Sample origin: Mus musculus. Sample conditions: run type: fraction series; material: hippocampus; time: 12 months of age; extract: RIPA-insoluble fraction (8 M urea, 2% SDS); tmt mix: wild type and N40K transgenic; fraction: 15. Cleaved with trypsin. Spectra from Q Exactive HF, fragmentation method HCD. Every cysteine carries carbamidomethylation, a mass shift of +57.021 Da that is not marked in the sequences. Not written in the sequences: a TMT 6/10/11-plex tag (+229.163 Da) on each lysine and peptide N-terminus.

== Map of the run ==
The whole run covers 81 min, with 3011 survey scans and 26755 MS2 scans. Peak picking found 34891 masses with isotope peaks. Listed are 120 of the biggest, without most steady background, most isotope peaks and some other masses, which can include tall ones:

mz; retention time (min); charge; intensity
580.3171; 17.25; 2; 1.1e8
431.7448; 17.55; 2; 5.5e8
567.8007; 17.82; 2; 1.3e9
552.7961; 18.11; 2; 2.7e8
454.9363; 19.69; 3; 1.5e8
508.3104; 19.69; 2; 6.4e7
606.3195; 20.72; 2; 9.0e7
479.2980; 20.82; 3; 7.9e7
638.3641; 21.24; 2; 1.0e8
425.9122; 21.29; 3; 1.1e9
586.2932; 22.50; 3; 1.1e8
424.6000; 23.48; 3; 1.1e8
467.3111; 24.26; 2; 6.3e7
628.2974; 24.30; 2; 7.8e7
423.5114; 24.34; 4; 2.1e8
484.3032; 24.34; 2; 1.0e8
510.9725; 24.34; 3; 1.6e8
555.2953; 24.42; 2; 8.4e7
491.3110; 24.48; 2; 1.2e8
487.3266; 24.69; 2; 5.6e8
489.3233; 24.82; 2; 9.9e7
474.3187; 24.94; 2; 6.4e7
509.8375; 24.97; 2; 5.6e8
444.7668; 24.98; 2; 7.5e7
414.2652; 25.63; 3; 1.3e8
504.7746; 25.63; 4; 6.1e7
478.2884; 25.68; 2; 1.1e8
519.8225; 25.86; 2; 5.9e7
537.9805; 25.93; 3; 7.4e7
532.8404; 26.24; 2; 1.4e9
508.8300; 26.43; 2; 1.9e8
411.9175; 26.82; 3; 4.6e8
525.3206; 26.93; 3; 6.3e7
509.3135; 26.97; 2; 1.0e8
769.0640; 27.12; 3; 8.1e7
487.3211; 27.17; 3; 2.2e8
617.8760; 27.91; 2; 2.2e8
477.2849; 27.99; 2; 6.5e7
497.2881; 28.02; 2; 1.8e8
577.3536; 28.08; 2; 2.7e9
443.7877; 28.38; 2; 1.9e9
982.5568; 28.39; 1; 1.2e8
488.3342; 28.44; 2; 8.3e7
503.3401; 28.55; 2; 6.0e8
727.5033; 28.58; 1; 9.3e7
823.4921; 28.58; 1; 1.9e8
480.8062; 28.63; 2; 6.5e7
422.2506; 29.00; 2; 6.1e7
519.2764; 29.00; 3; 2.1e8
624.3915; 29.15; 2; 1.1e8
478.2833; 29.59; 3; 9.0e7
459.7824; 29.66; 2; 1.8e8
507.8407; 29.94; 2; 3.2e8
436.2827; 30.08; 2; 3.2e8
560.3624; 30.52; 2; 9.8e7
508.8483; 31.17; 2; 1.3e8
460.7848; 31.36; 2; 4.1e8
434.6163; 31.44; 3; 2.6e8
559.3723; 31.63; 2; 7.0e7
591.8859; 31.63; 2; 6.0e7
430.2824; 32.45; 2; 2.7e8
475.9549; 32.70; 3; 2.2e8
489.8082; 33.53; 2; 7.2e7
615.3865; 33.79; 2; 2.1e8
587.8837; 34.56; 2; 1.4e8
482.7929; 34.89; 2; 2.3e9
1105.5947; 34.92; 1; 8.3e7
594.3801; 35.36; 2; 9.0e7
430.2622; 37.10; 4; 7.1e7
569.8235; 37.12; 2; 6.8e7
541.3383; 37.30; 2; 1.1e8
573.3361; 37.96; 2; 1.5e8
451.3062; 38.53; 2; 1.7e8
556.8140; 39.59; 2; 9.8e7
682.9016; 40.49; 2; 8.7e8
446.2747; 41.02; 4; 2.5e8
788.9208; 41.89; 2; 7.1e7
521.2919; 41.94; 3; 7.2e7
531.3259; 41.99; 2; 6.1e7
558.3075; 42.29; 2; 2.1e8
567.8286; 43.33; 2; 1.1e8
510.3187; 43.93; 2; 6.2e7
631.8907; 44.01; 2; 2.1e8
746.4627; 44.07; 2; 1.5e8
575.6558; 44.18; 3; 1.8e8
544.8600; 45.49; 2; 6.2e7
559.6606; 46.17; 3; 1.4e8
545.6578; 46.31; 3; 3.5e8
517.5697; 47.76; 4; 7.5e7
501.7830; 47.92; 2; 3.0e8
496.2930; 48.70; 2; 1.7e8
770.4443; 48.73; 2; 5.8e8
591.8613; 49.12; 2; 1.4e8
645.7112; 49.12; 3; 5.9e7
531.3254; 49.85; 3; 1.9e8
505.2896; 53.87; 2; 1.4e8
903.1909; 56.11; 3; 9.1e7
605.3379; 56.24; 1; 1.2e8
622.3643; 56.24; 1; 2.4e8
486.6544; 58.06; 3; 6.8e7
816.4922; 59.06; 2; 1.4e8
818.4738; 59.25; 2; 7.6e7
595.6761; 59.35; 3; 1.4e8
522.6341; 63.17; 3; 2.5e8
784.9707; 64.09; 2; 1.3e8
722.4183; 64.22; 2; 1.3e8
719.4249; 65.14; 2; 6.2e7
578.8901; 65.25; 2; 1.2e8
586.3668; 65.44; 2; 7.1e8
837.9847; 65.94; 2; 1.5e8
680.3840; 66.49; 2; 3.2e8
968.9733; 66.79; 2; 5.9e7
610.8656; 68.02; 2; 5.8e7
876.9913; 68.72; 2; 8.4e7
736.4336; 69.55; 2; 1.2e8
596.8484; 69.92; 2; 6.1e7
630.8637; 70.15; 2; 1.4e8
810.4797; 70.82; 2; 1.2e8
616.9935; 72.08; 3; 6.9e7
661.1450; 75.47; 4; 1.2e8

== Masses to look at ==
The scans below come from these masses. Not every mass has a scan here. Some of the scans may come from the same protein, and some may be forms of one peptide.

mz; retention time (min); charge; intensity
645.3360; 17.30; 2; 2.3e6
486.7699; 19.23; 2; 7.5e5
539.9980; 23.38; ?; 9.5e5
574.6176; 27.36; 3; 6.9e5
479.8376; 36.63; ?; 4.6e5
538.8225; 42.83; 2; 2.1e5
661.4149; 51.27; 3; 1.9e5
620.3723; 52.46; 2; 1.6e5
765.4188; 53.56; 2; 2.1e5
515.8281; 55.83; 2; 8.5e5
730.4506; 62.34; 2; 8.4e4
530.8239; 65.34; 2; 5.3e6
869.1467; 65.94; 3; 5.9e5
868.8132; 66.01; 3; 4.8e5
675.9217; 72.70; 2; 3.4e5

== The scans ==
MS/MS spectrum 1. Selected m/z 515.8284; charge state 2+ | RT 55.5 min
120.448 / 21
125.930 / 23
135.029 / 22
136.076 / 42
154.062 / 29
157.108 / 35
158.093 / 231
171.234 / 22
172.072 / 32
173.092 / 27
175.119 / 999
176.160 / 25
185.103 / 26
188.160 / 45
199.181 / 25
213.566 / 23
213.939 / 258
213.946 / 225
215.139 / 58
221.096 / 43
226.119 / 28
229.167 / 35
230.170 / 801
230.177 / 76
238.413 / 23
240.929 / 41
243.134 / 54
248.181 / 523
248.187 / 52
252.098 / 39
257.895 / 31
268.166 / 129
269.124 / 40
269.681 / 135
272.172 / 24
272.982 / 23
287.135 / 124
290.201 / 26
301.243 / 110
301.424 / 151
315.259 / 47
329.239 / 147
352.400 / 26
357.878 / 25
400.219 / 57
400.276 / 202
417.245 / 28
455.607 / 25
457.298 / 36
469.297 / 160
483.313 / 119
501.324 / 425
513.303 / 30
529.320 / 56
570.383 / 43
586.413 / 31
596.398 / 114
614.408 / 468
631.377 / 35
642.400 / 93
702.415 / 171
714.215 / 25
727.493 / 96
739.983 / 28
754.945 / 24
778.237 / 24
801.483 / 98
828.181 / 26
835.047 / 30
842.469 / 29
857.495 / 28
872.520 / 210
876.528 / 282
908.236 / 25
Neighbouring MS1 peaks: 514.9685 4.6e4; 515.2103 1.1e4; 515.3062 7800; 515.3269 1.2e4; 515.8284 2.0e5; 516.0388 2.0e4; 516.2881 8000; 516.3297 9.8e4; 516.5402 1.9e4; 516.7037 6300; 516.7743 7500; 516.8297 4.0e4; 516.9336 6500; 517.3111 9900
Peptide call: VATLLER
Confidence in the match: high
Other possibilities: none
From: Tyrosine-protein phosphatase non-receptor type 23 (Ptpn23, Q6PB44)
Matched peaks:
175.119 y1
230.170 intact tag
614.408 b4
501.324 b3
158.093 y1-NH3
400.276 b2
702.415 y6
329.239 b1
287.135 y2-NH3
483.313 b3-H2O
596.398 b4-H2O
301.243 a1
727.493 b5
215.139 internal TL
400.219 y3-NH3
243.134 internal LE
631.377 y5
157.108 y1-H2O
586.413 a4
513.303 y4-NH3
417.245 y3
173.092 internal AT

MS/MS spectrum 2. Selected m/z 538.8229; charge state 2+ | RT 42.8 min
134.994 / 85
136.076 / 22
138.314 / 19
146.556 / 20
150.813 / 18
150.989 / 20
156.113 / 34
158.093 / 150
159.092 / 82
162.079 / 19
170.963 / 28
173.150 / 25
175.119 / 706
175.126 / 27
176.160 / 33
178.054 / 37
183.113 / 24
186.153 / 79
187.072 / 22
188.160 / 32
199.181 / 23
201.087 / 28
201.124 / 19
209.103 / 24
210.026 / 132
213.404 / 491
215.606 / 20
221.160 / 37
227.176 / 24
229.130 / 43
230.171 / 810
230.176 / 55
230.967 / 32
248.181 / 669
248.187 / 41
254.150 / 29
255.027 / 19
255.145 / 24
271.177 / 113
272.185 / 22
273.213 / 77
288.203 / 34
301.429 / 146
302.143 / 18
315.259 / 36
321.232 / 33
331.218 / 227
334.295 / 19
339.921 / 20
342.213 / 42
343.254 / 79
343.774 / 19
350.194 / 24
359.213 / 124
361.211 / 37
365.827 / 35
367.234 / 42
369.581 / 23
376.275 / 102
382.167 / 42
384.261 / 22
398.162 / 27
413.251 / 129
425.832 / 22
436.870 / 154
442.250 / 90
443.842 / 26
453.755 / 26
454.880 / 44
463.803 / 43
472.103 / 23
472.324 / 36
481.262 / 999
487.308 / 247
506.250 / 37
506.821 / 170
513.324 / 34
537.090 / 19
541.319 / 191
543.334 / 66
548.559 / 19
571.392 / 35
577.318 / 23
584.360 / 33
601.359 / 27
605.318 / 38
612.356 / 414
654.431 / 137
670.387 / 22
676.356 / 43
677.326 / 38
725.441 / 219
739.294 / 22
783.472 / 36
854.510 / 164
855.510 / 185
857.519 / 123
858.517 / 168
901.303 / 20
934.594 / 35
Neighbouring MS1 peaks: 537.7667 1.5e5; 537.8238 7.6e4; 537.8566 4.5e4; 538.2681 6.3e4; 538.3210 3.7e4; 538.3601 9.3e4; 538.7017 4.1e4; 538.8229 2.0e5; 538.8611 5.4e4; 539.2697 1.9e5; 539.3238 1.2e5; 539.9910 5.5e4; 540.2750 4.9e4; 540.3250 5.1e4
Peptide call: EM(+15.99)VALLR
Confidence in the match: very high
Other possibilities: none
From: Serine/threonine-protein kinase 32C (Stk32c, Q8QZV4)
Matched peaks:
230.171 intact tag
175.119 y1
612.356 b4-CH4SO
331.218 a1
725.441 b5-CH4SO
541.319 b3-CH4SO
506.821 prec-CH4SO++
158.093 y1-NH3
654.431 y6-CH4SO
359.213 b1
271.177 y2-NH3
442.250 b2-CH4SO
676.356 b4
605.318 b3
506.250 b2
472.324 y4
571.392 y5
288.203 y2
577.318 a3
384.261 y3-NH3

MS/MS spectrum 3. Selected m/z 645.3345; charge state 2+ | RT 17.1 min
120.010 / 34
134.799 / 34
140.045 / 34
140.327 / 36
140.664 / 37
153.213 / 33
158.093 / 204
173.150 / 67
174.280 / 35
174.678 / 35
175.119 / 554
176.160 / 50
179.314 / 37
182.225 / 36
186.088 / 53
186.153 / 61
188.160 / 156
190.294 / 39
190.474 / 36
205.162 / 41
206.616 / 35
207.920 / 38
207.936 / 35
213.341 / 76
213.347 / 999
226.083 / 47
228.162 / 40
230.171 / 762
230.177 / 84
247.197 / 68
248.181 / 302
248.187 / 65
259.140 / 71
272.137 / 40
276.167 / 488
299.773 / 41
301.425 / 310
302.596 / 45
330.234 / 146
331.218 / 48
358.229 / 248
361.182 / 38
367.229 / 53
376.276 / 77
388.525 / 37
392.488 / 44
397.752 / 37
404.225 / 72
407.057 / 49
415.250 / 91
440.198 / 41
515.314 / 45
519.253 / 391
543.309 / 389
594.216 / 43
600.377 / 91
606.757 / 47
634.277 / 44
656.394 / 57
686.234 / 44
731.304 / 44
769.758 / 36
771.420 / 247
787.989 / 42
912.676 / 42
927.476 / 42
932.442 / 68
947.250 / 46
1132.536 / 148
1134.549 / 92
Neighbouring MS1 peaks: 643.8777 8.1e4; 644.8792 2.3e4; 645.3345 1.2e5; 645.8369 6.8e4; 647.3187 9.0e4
Peptide call: QGQIDN(+0.98)QTR
Confidence in the match: low
Other possibilities: QGQIDNQ(+0.98)TR, low
From: Spectrin alpha chain, non-erythrocytic 1 (Sptan1, P16546)
Matched peaks, taking the likeliest candidate:
230.171 intact tag
175.119 y1
276.167 y2
519.253 y4
543.309 b3
358.229 b1
771.420 b5
158.093 y1-NH3
330.234 a1
415.250 b2
404.225 y3
259.140 y2-NH3
932.442 y8
656.394 b4
515.314 a3
634.277 y5

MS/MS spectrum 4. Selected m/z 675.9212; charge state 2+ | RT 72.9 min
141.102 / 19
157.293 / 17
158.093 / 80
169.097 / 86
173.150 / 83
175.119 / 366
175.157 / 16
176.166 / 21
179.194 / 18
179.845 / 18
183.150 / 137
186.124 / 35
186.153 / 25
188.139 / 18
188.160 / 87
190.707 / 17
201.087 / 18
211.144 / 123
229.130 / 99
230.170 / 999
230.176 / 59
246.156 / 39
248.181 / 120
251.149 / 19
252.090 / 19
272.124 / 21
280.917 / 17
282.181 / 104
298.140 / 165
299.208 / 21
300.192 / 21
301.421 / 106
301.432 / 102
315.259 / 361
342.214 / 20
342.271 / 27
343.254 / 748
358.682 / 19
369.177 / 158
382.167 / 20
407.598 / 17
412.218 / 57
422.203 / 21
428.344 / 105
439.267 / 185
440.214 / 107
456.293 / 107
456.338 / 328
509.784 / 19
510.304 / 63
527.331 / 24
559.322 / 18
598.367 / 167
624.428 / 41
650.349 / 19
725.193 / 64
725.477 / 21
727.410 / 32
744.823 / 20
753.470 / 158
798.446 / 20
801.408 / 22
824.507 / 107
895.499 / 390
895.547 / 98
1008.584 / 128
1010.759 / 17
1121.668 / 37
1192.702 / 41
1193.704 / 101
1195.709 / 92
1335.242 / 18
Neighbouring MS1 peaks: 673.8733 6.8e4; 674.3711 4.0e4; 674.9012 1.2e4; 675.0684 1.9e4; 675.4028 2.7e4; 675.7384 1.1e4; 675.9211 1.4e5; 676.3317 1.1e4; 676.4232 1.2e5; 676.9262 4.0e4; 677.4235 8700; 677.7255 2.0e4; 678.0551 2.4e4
Peptide call: LLPAEAAPLAR
Confidence in the match: very high
Other possibilities: none
From: Protoporphyrinogen oxidase (Ppox, P51175)
Matched peaks:
230.170 intact tag
343.254 b1
895.499 y9
175.119 y1
315.259 a1
456.338 b2
439.267 y4-NH3
598.367 y6
298.140 internal PAE
753.470 b5
369.177 internal PAEA
183.150 internal LP-CO
1008.584 y10
211.144 internal LP
824.507 b6
440.214 internal PAEAA
456.293 y4
428.344 a2
282.181 internal LPA
229.130 y2-NH3
895.547 b7
169.097 internal PA
158.093 y1-NH3
510.304 y5-NH3
624.428 b4
246.156 y2
727.410 y7
527.331 y5
272.124 internal AEA
725.477 a5
798.446 y8
342.214 y3-NH3
141.102 internal PA-CO
201.087 internal AE

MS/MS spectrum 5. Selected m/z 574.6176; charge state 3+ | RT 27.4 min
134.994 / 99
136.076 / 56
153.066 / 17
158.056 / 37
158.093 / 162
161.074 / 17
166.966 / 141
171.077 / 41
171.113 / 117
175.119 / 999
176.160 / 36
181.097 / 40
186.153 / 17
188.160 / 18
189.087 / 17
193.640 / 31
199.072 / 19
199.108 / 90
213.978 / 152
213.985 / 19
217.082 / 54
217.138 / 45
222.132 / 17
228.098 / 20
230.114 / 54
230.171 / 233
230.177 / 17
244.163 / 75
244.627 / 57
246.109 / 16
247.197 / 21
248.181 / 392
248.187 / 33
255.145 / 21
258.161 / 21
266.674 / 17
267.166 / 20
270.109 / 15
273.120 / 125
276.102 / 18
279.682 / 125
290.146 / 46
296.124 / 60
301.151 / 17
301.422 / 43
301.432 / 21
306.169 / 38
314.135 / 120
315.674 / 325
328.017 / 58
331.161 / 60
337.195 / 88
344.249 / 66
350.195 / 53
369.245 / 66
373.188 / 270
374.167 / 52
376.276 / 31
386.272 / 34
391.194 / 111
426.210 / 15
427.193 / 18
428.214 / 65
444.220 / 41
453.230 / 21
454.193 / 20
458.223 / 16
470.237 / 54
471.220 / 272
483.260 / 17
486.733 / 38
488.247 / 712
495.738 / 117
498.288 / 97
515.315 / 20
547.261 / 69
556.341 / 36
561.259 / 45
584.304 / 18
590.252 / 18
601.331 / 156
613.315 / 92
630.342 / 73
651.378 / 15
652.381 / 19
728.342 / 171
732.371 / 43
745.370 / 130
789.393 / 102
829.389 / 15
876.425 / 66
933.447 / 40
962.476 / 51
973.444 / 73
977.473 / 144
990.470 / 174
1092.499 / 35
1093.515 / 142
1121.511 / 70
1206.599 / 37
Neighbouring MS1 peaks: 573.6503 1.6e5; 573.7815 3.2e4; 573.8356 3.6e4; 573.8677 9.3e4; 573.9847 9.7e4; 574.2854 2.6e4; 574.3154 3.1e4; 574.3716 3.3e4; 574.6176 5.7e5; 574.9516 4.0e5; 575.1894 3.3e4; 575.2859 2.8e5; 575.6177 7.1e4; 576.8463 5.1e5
Peptide call: REDDTSGMLPTDR
Confidence in the match: very high
Other possibilities: none
From: LIM domain only 7 (Lmo7, A0AAQ4VMW3)
Matched peaks:
175.119 y1
488.247 y4
315.674 b3++
471.220 y4-NH3
373.188 b4++
230.171 intact tag
990.470 b7
728.342 b4-NH3
158.093 y1-NH3
601.331 y5
977.473 y9
1093.515 a8
745.370 b4
273.120 y2-NH3
314.135 internal PTD
495.738 b7++
171.113 internal PT-CO
391.194 y3
789.393 y7
498.288 b2-NH3
613.315 b3-NH3
199.108 internal PT
630.342 b3
973.444 b7-NH3
1121.511 b8
876.425 y8
296.124 internal PTD-H2O
244.627 y4++
470.237 y4-H2O
217.082 internal DT
374.167 y3-NH3
962.476 a7
290.146 y2
561.259 b8++
732.371 y6
171.077 internal TS-H2O
181.097 internal PT-H2O
933.447 b6
486.733 b7-H2O++
1092.499 y10
386.272 b1
193.640 b1++
258.161 b2++
515.315 b2
228.098 internal TSG-H2O
199.072 internal DT-H2O
584.304 y5-NH3
276.102 internal SGM
189.087 internal TS
246.109 internal TSG
458.223 b6-H2O++
829.389 b5-NH3

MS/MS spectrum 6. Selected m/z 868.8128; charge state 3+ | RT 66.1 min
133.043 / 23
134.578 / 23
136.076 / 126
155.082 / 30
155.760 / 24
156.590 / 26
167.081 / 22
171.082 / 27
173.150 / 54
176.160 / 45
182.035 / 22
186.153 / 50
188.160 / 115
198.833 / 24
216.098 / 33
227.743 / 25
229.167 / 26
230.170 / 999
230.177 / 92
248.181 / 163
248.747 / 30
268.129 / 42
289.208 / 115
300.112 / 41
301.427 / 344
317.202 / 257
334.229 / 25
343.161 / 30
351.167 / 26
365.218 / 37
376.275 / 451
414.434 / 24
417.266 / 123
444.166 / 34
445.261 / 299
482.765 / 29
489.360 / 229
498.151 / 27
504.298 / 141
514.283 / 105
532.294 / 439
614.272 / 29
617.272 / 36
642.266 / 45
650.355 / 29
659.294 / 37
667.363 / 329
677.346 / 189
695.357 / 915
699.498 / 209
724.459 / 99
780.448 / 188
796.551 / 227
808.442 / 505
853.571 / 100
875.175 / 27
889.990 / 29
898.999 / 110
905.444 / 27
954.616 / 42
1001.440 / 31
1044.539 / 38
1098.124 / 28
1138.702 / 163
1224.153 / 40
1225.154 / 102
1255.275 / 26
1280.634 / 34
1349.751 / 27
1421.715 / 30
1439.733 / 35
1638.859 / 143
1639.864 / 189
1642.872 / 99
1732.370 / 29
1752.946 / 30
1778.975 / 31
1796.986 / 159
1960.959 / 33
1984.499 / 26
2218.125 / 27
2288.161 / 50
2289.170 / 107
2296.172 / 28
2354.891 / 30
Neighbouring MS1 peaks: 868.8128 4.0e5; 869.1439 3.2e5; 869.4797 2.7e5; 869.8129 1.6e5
Peptide call: SQSYIPTSGCRPSTGPPLIK
Confidence in the match: very high
Other possibilities: none
From: Pleckstrin homology domain-containing family A member 2 (Plekha2, Q9ERS5)
Matched peaks:
230.170 intact tag
695.357 b4
808.442 b5
376.275 y1
532.294 b3
667.363 a4
445.261 b2
317.202 b1
489.360 y2
796.551 y5
699.498 y4
677.346 b4-H2O
780.448 a5
1138.702 y9
1796.986 y15
504.298 a3
136.076 immonium Y
417.266 a2
289.208 a1
898.999 y15++
514.283 b3-H2O
853.571 y6
954.616 y7
365.218 internal GPPL
659.294 internal PTSGCR
216.098 internal QS
1778.975 y15-H2O
343.161 internal PTSG
155.082 internal GP
889.990 y15-H2O++
133.043 immonium C(cam)

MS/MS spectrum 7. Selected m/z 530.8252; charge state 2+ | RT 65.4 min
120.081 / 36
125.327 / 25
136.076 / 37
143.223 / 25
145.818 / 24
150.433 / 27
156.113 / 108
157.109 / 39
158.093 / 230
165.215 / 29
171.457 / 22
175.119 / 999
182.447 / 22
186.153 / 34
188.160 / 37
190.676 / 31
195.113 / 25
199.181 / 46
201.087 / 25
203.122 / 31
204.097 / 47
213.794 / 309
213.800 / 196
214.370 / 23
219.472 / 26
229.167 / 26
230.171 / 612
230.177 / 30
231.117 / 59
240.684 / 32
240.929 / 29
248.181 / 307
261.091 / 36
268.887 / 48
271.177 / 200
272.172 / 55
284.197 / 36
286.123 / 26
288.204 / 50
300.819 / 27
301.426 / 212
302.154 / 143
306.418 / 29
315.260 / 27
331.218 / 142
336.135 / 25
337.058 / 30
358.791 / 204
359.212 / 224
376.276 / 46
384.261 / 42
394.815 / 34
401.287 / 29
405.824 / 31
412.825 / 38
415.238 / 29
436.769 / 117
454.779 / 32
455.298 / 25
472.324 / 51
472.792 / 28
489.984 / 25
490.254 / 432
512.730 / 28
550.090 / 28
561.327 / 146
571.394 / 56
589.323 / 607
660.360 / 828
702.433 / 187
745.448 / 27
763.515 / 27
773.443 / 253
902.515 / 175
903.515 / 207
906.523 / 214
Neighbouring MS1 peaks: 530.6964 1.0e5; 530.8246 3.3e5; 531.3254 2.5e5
Relative to scan 2, this peptide measures about 16.00 Da lighter. Recurring here: scan 2's b1, y1, y2, y4 and y5. Moved by the same mass: that scan's b2 to 490.254, b3 to 589.323, b4 to 660.360.
Peptide call: EMVALLR
Confidence in the match: very high
Other possibilities: none
From: Serine/threonine-protein kinase 32C (Stk32c, Q8QZV4)
Matched peaks:
175.119 y1
660.360 b4
230.171 intact tag
589.323 b3
490.254 b2
773.443 b5
158.093 y1-NH3
359.212 b1
271.177 y2-NH3
702.433 y6
561.327 a3
302.154 internal MVA
331.218 a1
231.117 internal MV
571.394 y5
472.324 y4
288.204 y2
384.261 y3-NH3
157.109 y1-H2O
284.197 internal VAL
203.122 internal MV-CO
415.238 internal MVAL
401.287 y3
745.448 a5
455.298 y4-NH3

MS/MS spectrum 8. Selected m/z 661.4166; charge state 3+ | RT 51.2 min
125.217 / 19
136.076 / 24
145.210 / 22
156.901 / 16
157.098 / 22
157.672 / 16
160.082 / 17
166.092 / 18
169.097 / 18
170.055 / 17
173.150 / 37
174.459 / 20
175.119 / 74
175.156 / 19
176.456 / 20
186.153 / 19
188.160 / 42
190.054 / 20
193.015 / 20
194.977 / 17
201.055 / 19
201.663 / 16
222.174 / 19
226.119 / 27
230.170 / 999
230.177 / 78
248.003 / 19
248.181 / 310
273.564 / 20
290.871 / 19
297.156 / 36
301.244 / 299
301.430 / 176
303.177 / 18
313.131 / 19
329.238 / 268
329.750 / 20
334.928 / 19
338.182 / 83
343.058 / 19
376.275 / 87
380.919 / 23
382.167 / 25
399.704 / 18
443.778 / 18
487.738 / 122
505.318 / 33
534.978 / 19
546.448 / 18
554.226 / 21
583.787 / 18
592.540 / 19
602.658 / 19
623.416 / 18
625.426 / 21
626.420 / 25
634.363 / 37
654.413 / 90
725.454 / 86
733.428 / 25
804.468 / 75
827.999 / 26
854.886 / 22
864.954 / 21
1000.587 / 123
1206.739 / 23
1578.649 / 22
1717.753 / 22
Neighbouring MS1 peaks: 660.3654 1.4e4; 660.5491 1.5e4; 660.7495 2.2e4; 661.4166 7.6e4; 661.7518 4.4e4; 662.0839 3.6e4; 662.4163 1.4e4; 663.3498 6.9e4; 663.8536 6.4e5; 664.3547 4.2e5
Peptide call: VPQAKPVAVEEK
Confidence in the match: very high
Other possibilities: none
From: Coiled-coil domain-containing protein 12 (Ccdc12, Q8R344)
Matched peaks:
230.170 intact tag
301.244 a1
329.238 b1
1000.587 y7
654.413 internal PQAK
376.275 y1
804.468 y5
634.363 y3
297.156 internal PQA
505.318 y2
733.428 y4
625.426 internal AKPV

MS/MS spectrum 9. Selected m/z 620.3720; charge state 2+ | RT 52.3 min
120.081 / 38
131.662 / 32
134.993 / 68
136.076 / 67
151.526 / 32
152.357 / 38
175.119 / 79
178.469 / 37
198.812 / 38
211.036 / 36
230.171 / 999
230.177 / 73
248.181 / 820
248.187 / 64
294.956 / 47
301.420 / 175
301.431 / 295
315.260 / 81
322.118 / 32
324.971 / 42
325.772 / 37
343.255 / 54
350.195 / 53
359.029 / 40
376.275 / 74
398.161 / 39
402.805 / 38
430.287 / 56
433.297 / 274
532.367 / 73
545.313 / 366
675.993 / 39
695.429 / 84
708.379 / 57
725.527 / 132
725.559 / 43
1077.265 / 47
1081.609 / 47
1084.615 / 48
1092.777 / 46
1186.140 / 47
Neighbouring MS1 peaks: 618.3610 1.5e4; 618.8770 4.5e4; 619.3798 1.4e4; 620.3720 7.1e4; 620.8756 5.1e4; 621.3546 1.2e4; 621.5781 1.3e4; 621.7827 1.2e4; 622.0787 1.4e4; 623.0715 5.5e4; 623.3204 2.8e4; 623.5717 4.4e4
Peptide call: LSDYVGK
Confidence in the match: very high
Other possibilities: none
From: Cilia- and flagella-associated protein 298 (Cfap298, Q8BL95)
Matched peaks:
230.171 intact tag
545.313 b3
433.297 y2
695.429 y4
315.260 a1
376.275 y1
532.367 y3
136.076 immonium Y
708.379 b4
430.287 b2
343.255 b1

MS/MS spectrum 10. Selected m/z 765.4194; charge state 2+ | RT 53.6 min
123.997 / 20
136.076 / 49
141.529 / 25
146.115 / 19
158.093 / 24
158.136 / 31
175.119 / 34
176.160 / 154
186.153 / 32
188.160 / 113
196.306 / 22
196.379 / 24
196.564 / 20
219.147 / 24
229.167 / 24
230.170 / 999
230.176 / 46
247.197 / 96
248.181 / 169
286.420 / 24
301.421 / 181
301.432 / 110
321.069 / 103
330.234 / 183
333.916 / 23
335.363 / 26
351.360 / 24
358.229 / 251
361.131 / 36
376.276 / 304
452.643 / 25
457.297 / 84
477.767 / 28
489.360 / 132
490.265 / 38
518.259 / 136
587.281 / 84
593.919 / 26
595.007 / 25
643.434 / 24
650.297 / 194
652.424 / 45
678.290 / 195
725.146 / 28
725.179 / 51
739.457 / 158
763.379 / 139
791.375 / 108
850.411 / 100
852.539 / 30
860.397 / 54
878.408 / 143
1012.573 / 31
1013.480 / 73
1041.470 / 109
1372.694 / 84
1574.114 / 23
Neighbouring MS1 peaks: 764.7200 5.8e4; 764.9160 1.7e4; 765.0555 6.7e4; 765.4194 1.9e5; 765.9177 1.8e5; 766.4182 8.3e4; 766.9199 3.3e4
Peptide call: QCCISYLK
Confidence in the match: very high
Other possibilities: none
From: Fibulin-2 (Fbln2, P37889)
Matched peaks:
230.170 intact tag
376.276 y1
358.229 b1
678.290 b3
650.297 a3
330.234 a1
739.457 y4
878.408 b5
763.379 a4
518.259 b2
489.360 y2
1041.470 b6
791.375 b4
321.069 internal CC
850.411 a5
1013.480 a6
860.397 b5-H2O
136.076 immonium Y
652.424 y3
490.265 a2
1012.573 y6
852.539 y5

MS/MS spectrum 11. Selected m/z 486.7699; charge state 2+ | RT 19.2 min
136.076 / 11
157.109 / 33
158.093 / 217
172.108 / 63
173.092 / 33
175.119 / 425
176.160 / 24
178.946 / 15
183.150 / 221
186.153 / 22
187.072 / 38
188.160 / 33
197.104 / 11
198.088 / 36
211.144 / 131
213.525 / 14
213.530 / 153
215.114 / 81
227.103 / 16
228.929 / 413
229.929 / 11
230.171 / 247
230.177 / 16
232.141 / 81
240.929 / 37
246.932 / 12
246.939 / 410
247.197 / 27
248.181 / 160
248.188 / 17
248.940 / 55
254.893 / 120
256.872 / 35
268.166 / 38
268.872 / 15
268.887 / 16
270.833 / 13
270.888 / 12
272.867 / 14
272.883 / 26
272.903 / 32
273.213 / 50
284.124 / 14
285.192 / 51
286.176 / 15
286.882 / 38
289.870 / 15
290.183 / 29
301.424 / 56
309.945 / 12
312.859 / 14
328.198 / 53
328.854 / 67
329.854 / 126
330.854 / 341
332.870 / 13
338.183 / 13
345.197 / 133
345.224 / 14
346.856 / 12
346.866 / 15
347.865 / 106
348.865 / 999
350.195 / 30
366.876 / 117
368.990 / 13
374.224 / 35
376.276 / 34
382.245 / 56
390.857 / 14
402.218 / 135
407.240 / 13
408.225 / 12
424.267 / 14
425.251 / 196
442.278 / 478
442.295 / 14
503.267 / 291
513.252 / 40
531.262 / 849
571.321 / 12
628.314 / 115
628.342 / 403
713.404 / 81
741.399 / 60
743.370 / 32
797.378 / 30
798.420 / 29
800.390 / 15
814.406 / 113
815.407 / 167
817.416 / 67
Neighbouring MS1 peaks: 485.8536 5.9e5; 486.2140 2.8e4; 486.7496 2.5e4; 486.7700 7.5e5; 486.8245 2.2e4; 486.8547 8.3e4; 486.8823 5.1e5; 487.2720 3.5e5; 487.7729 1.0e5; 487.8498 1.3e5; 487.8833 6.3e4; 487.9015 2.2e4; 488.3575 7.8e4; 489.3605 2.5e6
Peptide call: DGEPGLR
Confidence in the match: low
Other possibilities: DGEPLGR, very low
From: Collagen, type XXII, alpha 1 (Col22a1, E9Q7P1), if the peptide is right
Matched peaks, taking the likeliest candidate:
531.262 b3
442.278 y4
175.119 y1
628.342 y6
503.267 a3
230.171 intact tag
158.093 y1-NH3
425.251 y4-NH3
402.218 b2
345.197 b1
628.314 b4
328.198 y3-NH3
513.252 b3-H2O
268.166 internal PGL
374.224 a2
157.109 y1-H2O
798.420 b6
345.224 y3
284.124 internal GEP
424.267 y4-H2O
571.321 y5

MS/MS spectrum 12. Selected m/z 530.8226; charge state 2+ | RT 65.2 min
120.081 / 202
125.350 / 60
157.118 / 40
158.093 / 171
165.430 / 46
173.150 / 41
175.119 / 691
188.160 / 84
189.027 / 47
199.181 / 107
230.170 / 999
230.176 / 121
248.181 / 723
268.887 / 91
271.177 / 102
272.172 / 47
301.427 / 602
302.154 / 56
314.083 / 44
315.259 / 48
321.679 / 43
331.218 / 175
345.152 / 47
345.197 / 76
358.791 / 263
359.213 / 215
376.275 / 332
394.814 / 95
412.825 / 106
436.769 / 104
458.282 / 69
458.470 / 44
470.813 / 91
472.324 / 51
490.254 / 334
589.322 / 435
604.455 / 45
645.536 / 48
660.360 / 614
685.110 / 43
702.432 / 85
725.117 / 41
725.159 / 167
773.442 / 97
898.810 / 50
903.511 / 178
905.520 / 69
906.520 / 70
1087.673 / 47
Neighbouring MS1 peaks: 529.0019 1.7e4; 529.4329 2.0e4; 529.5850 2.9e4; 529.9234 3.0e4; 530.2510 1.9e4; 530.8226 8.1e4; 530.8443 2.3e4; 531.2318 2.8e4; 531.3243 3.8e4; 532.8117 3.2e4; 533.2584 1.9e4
The same precursor as scan 7 and at about the same time. Shared peaks include that scan's b1, b2, b3, b4, b5, y1, y4 and y6.
Peptide call: EMVALLR
Confidence in the match: very high
Other possibilities: none
From: Serine/threonine-protein kinase 32C (Stk32c, Q8QZV4)
Matched peaks:
230.170 intact tag
175.119 y1
660.360 b4
589.322 b3
490.254 b2
359.213 b1
331.218 a1
158.093 y1-NH3
271.177 y2-NH3
773.442 b5
702.432 y6
302.154 internal MVA
472.324 y4

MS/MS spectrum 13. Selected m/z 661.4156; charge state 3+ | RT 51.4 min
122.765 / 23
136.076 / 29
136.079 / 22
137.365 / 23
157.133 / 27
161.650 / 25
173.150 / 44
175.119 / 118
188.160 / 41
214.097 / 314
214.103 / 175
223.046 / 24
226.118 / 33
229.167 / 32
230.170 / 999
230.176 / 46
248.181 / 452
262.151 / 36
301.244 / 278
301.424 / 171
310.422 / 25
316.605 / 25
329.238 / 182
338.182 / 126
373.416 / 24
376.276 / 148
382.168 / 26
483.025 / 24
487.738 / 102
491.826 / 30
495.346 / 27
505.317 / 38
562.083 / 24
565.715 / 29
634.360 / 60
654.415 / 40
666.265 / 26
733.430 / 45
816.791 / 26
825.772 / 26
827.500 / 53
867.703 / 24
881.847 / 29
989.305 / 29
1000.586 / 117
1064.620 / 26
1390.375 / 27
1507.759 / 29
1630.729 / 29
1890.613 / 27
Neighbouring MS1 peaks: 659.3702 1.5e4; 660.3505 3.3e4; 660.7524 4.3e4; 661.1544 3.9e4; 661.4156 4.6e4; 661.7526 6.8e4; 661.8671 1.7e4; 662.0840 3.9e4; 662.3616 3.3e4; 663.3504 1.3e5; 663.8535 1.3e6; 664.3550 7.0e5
The same precursor as scan 8 and at about the same time. Shared peaks include scan 8's b1, y1, y2, y3, y4 and y7.
Peptide call: VPQAKPVAVEEK
Confidence in the match: very high
Other possibilities: none
From: Coiled-coil domain-containing protein 12 (Ccdc12, Q8R344)
Matched peaks:
230.170 intact tag
301.244 a1
329.238 b1
376.276 y1
1000.586 y7
634.360 y3
827.500 y11++
733.430 y4
654.415 internal PQAK
505.317 y2
491.826 b5++

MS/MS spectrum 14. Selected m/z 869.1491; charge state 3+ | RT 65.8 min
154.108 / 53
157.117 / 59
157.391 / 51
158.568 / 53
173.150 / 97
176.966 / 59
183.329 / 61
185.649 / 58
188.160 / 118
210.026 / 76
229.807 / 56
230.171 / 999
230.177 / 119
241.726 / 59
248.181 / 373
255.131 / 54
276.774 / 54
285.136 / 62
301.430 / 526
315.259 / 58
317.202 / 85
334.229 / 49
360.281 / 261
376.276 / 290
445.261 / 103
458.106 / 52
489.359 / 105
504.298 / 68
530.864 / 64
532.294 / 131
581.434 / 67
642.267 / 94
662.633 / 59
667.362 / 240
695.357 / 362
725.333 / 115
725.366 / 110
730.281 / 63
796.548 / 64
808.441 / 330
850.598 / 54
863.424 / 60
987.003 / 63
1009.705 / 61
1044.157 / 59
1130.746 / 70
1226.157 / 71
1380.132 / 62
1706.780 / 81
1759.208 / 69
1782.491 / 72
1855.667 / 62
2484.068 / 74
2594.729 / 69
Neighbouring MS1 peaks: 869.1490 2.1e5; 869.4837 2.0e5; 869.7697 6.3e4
Peptide call: SQSYIPTSGCRPSTGPPLIK as its M+1 isotope
Confidence in the match: high
Other possibilities: none
From: Pleckstrin homology domain-containing family A member 2 (Plekha2, Q9ERS5)
Matched peaks:
230.171 intact tag
695.357 b4
808.441 b5
376.276 y1
667.362 a4
532.294 b3
489.359 y2
445.261 b2
317.202 b1
504.298 a3
796.548 y5

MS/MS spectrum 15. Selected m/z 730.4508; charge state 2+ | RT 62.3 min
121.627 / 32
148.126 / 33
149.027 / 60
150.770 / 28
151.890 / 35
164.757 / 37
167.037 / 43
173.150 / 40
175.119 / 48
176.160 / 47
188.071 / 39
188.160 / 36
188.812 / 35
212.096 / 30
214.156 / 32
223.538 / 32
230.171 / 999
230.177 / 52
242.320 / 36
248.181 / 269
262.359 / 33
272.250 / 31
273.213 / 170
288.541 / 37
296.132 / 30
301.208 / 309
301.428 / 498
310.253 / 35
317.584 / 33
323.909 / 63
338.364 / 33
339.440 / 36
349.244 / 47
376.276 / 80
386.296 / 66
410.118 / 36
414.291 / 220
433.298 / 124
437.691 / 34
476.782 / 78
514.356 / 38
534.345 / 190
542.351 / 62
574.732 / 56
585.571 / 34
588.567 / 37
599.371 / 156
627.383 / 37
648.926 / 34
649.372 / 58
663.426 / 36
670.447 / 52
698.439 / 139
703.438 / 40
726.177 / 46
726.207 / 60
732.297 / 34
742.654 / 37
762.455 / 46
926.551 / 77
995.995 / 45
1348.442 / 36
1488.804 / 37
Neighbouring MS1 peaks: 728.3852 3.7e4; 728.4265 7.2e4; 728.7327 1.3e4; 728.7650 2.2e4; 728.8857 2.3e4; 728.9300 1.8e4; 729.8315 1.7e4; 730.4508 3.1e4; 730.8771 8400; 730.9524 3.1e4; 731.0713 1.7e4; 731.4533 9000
Peptide call: AIQGVLDTGK
Confidence in the match: very high
Other possibilities: none
From: Spectrin alpha chain, non-erythrocytic 1 (Sptan1, P16546)
Matched peaks:
230.171 intact tag
301.208 b1
414.291 b2
534.345 y3
273.213 a1
599.371 b4
698.439 b5
433.298 y2
376.276 y1
926.551 b7
386.296 a2
542.351 b3
649.372 y4
670.447 a5
762.455 y5
514.356 a3

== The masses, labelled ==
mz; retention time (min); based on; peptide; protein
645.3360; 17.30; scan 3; QGQIDN(+0.98)QTR (site uncertain); Sptan1
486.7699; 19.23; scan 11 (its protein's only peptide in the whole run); DGEPGLR (uncertain); Col22a1, if the peptide is right (rests on one peptide)
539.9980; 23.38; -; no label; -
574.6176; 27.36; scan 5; REDDTSGMLPTDR; Lmo7
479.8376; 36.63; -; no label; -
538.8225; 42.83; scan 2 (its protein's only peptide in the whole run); EM(+15.99)VALLR; Stk32c (rests on one peptide)
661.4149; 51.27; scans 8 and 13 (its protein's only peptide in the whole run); VPQAKPVAVEEK; Ccdc12 (rests on one peptide)
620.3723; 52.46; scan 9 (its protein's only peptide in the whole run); LSDYVGK; Cfap298 (rests on one peptide)
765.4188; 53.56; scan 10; QCCISYLK; Fbln2
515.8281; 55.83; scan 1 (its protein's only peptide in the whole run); VATLLER; Ptpn23 (rests on one peptide)
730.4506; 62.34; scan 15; AIQGVLDTGK; Sptan1
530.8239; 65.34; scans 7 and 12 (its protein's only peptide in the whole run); EMVALLR; Stk32c (rests on one peptide)
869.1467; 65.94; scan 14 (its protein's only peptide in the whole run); SQSYIPTSGCRPSTGPPLIK as its M+1 isotope; Plekha2 (rests on one peptide)
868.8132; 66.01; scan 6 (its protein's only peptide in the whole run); SQSYIPTSGCRPSTGPPLIK; Plekha2 (rests on one peptide)
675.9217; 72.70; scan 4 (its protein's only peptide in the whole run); LLPAEAAPLAR; Ppox (rests on one peptide)

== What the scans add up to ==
- Scans 3 and 15: 2 peptides of Spectrin alpha chain, non-erythrocytic 1 (Sptan1, P16546). These scans cover residues 1046-1054 and 1819-1828 of its 2472 residues.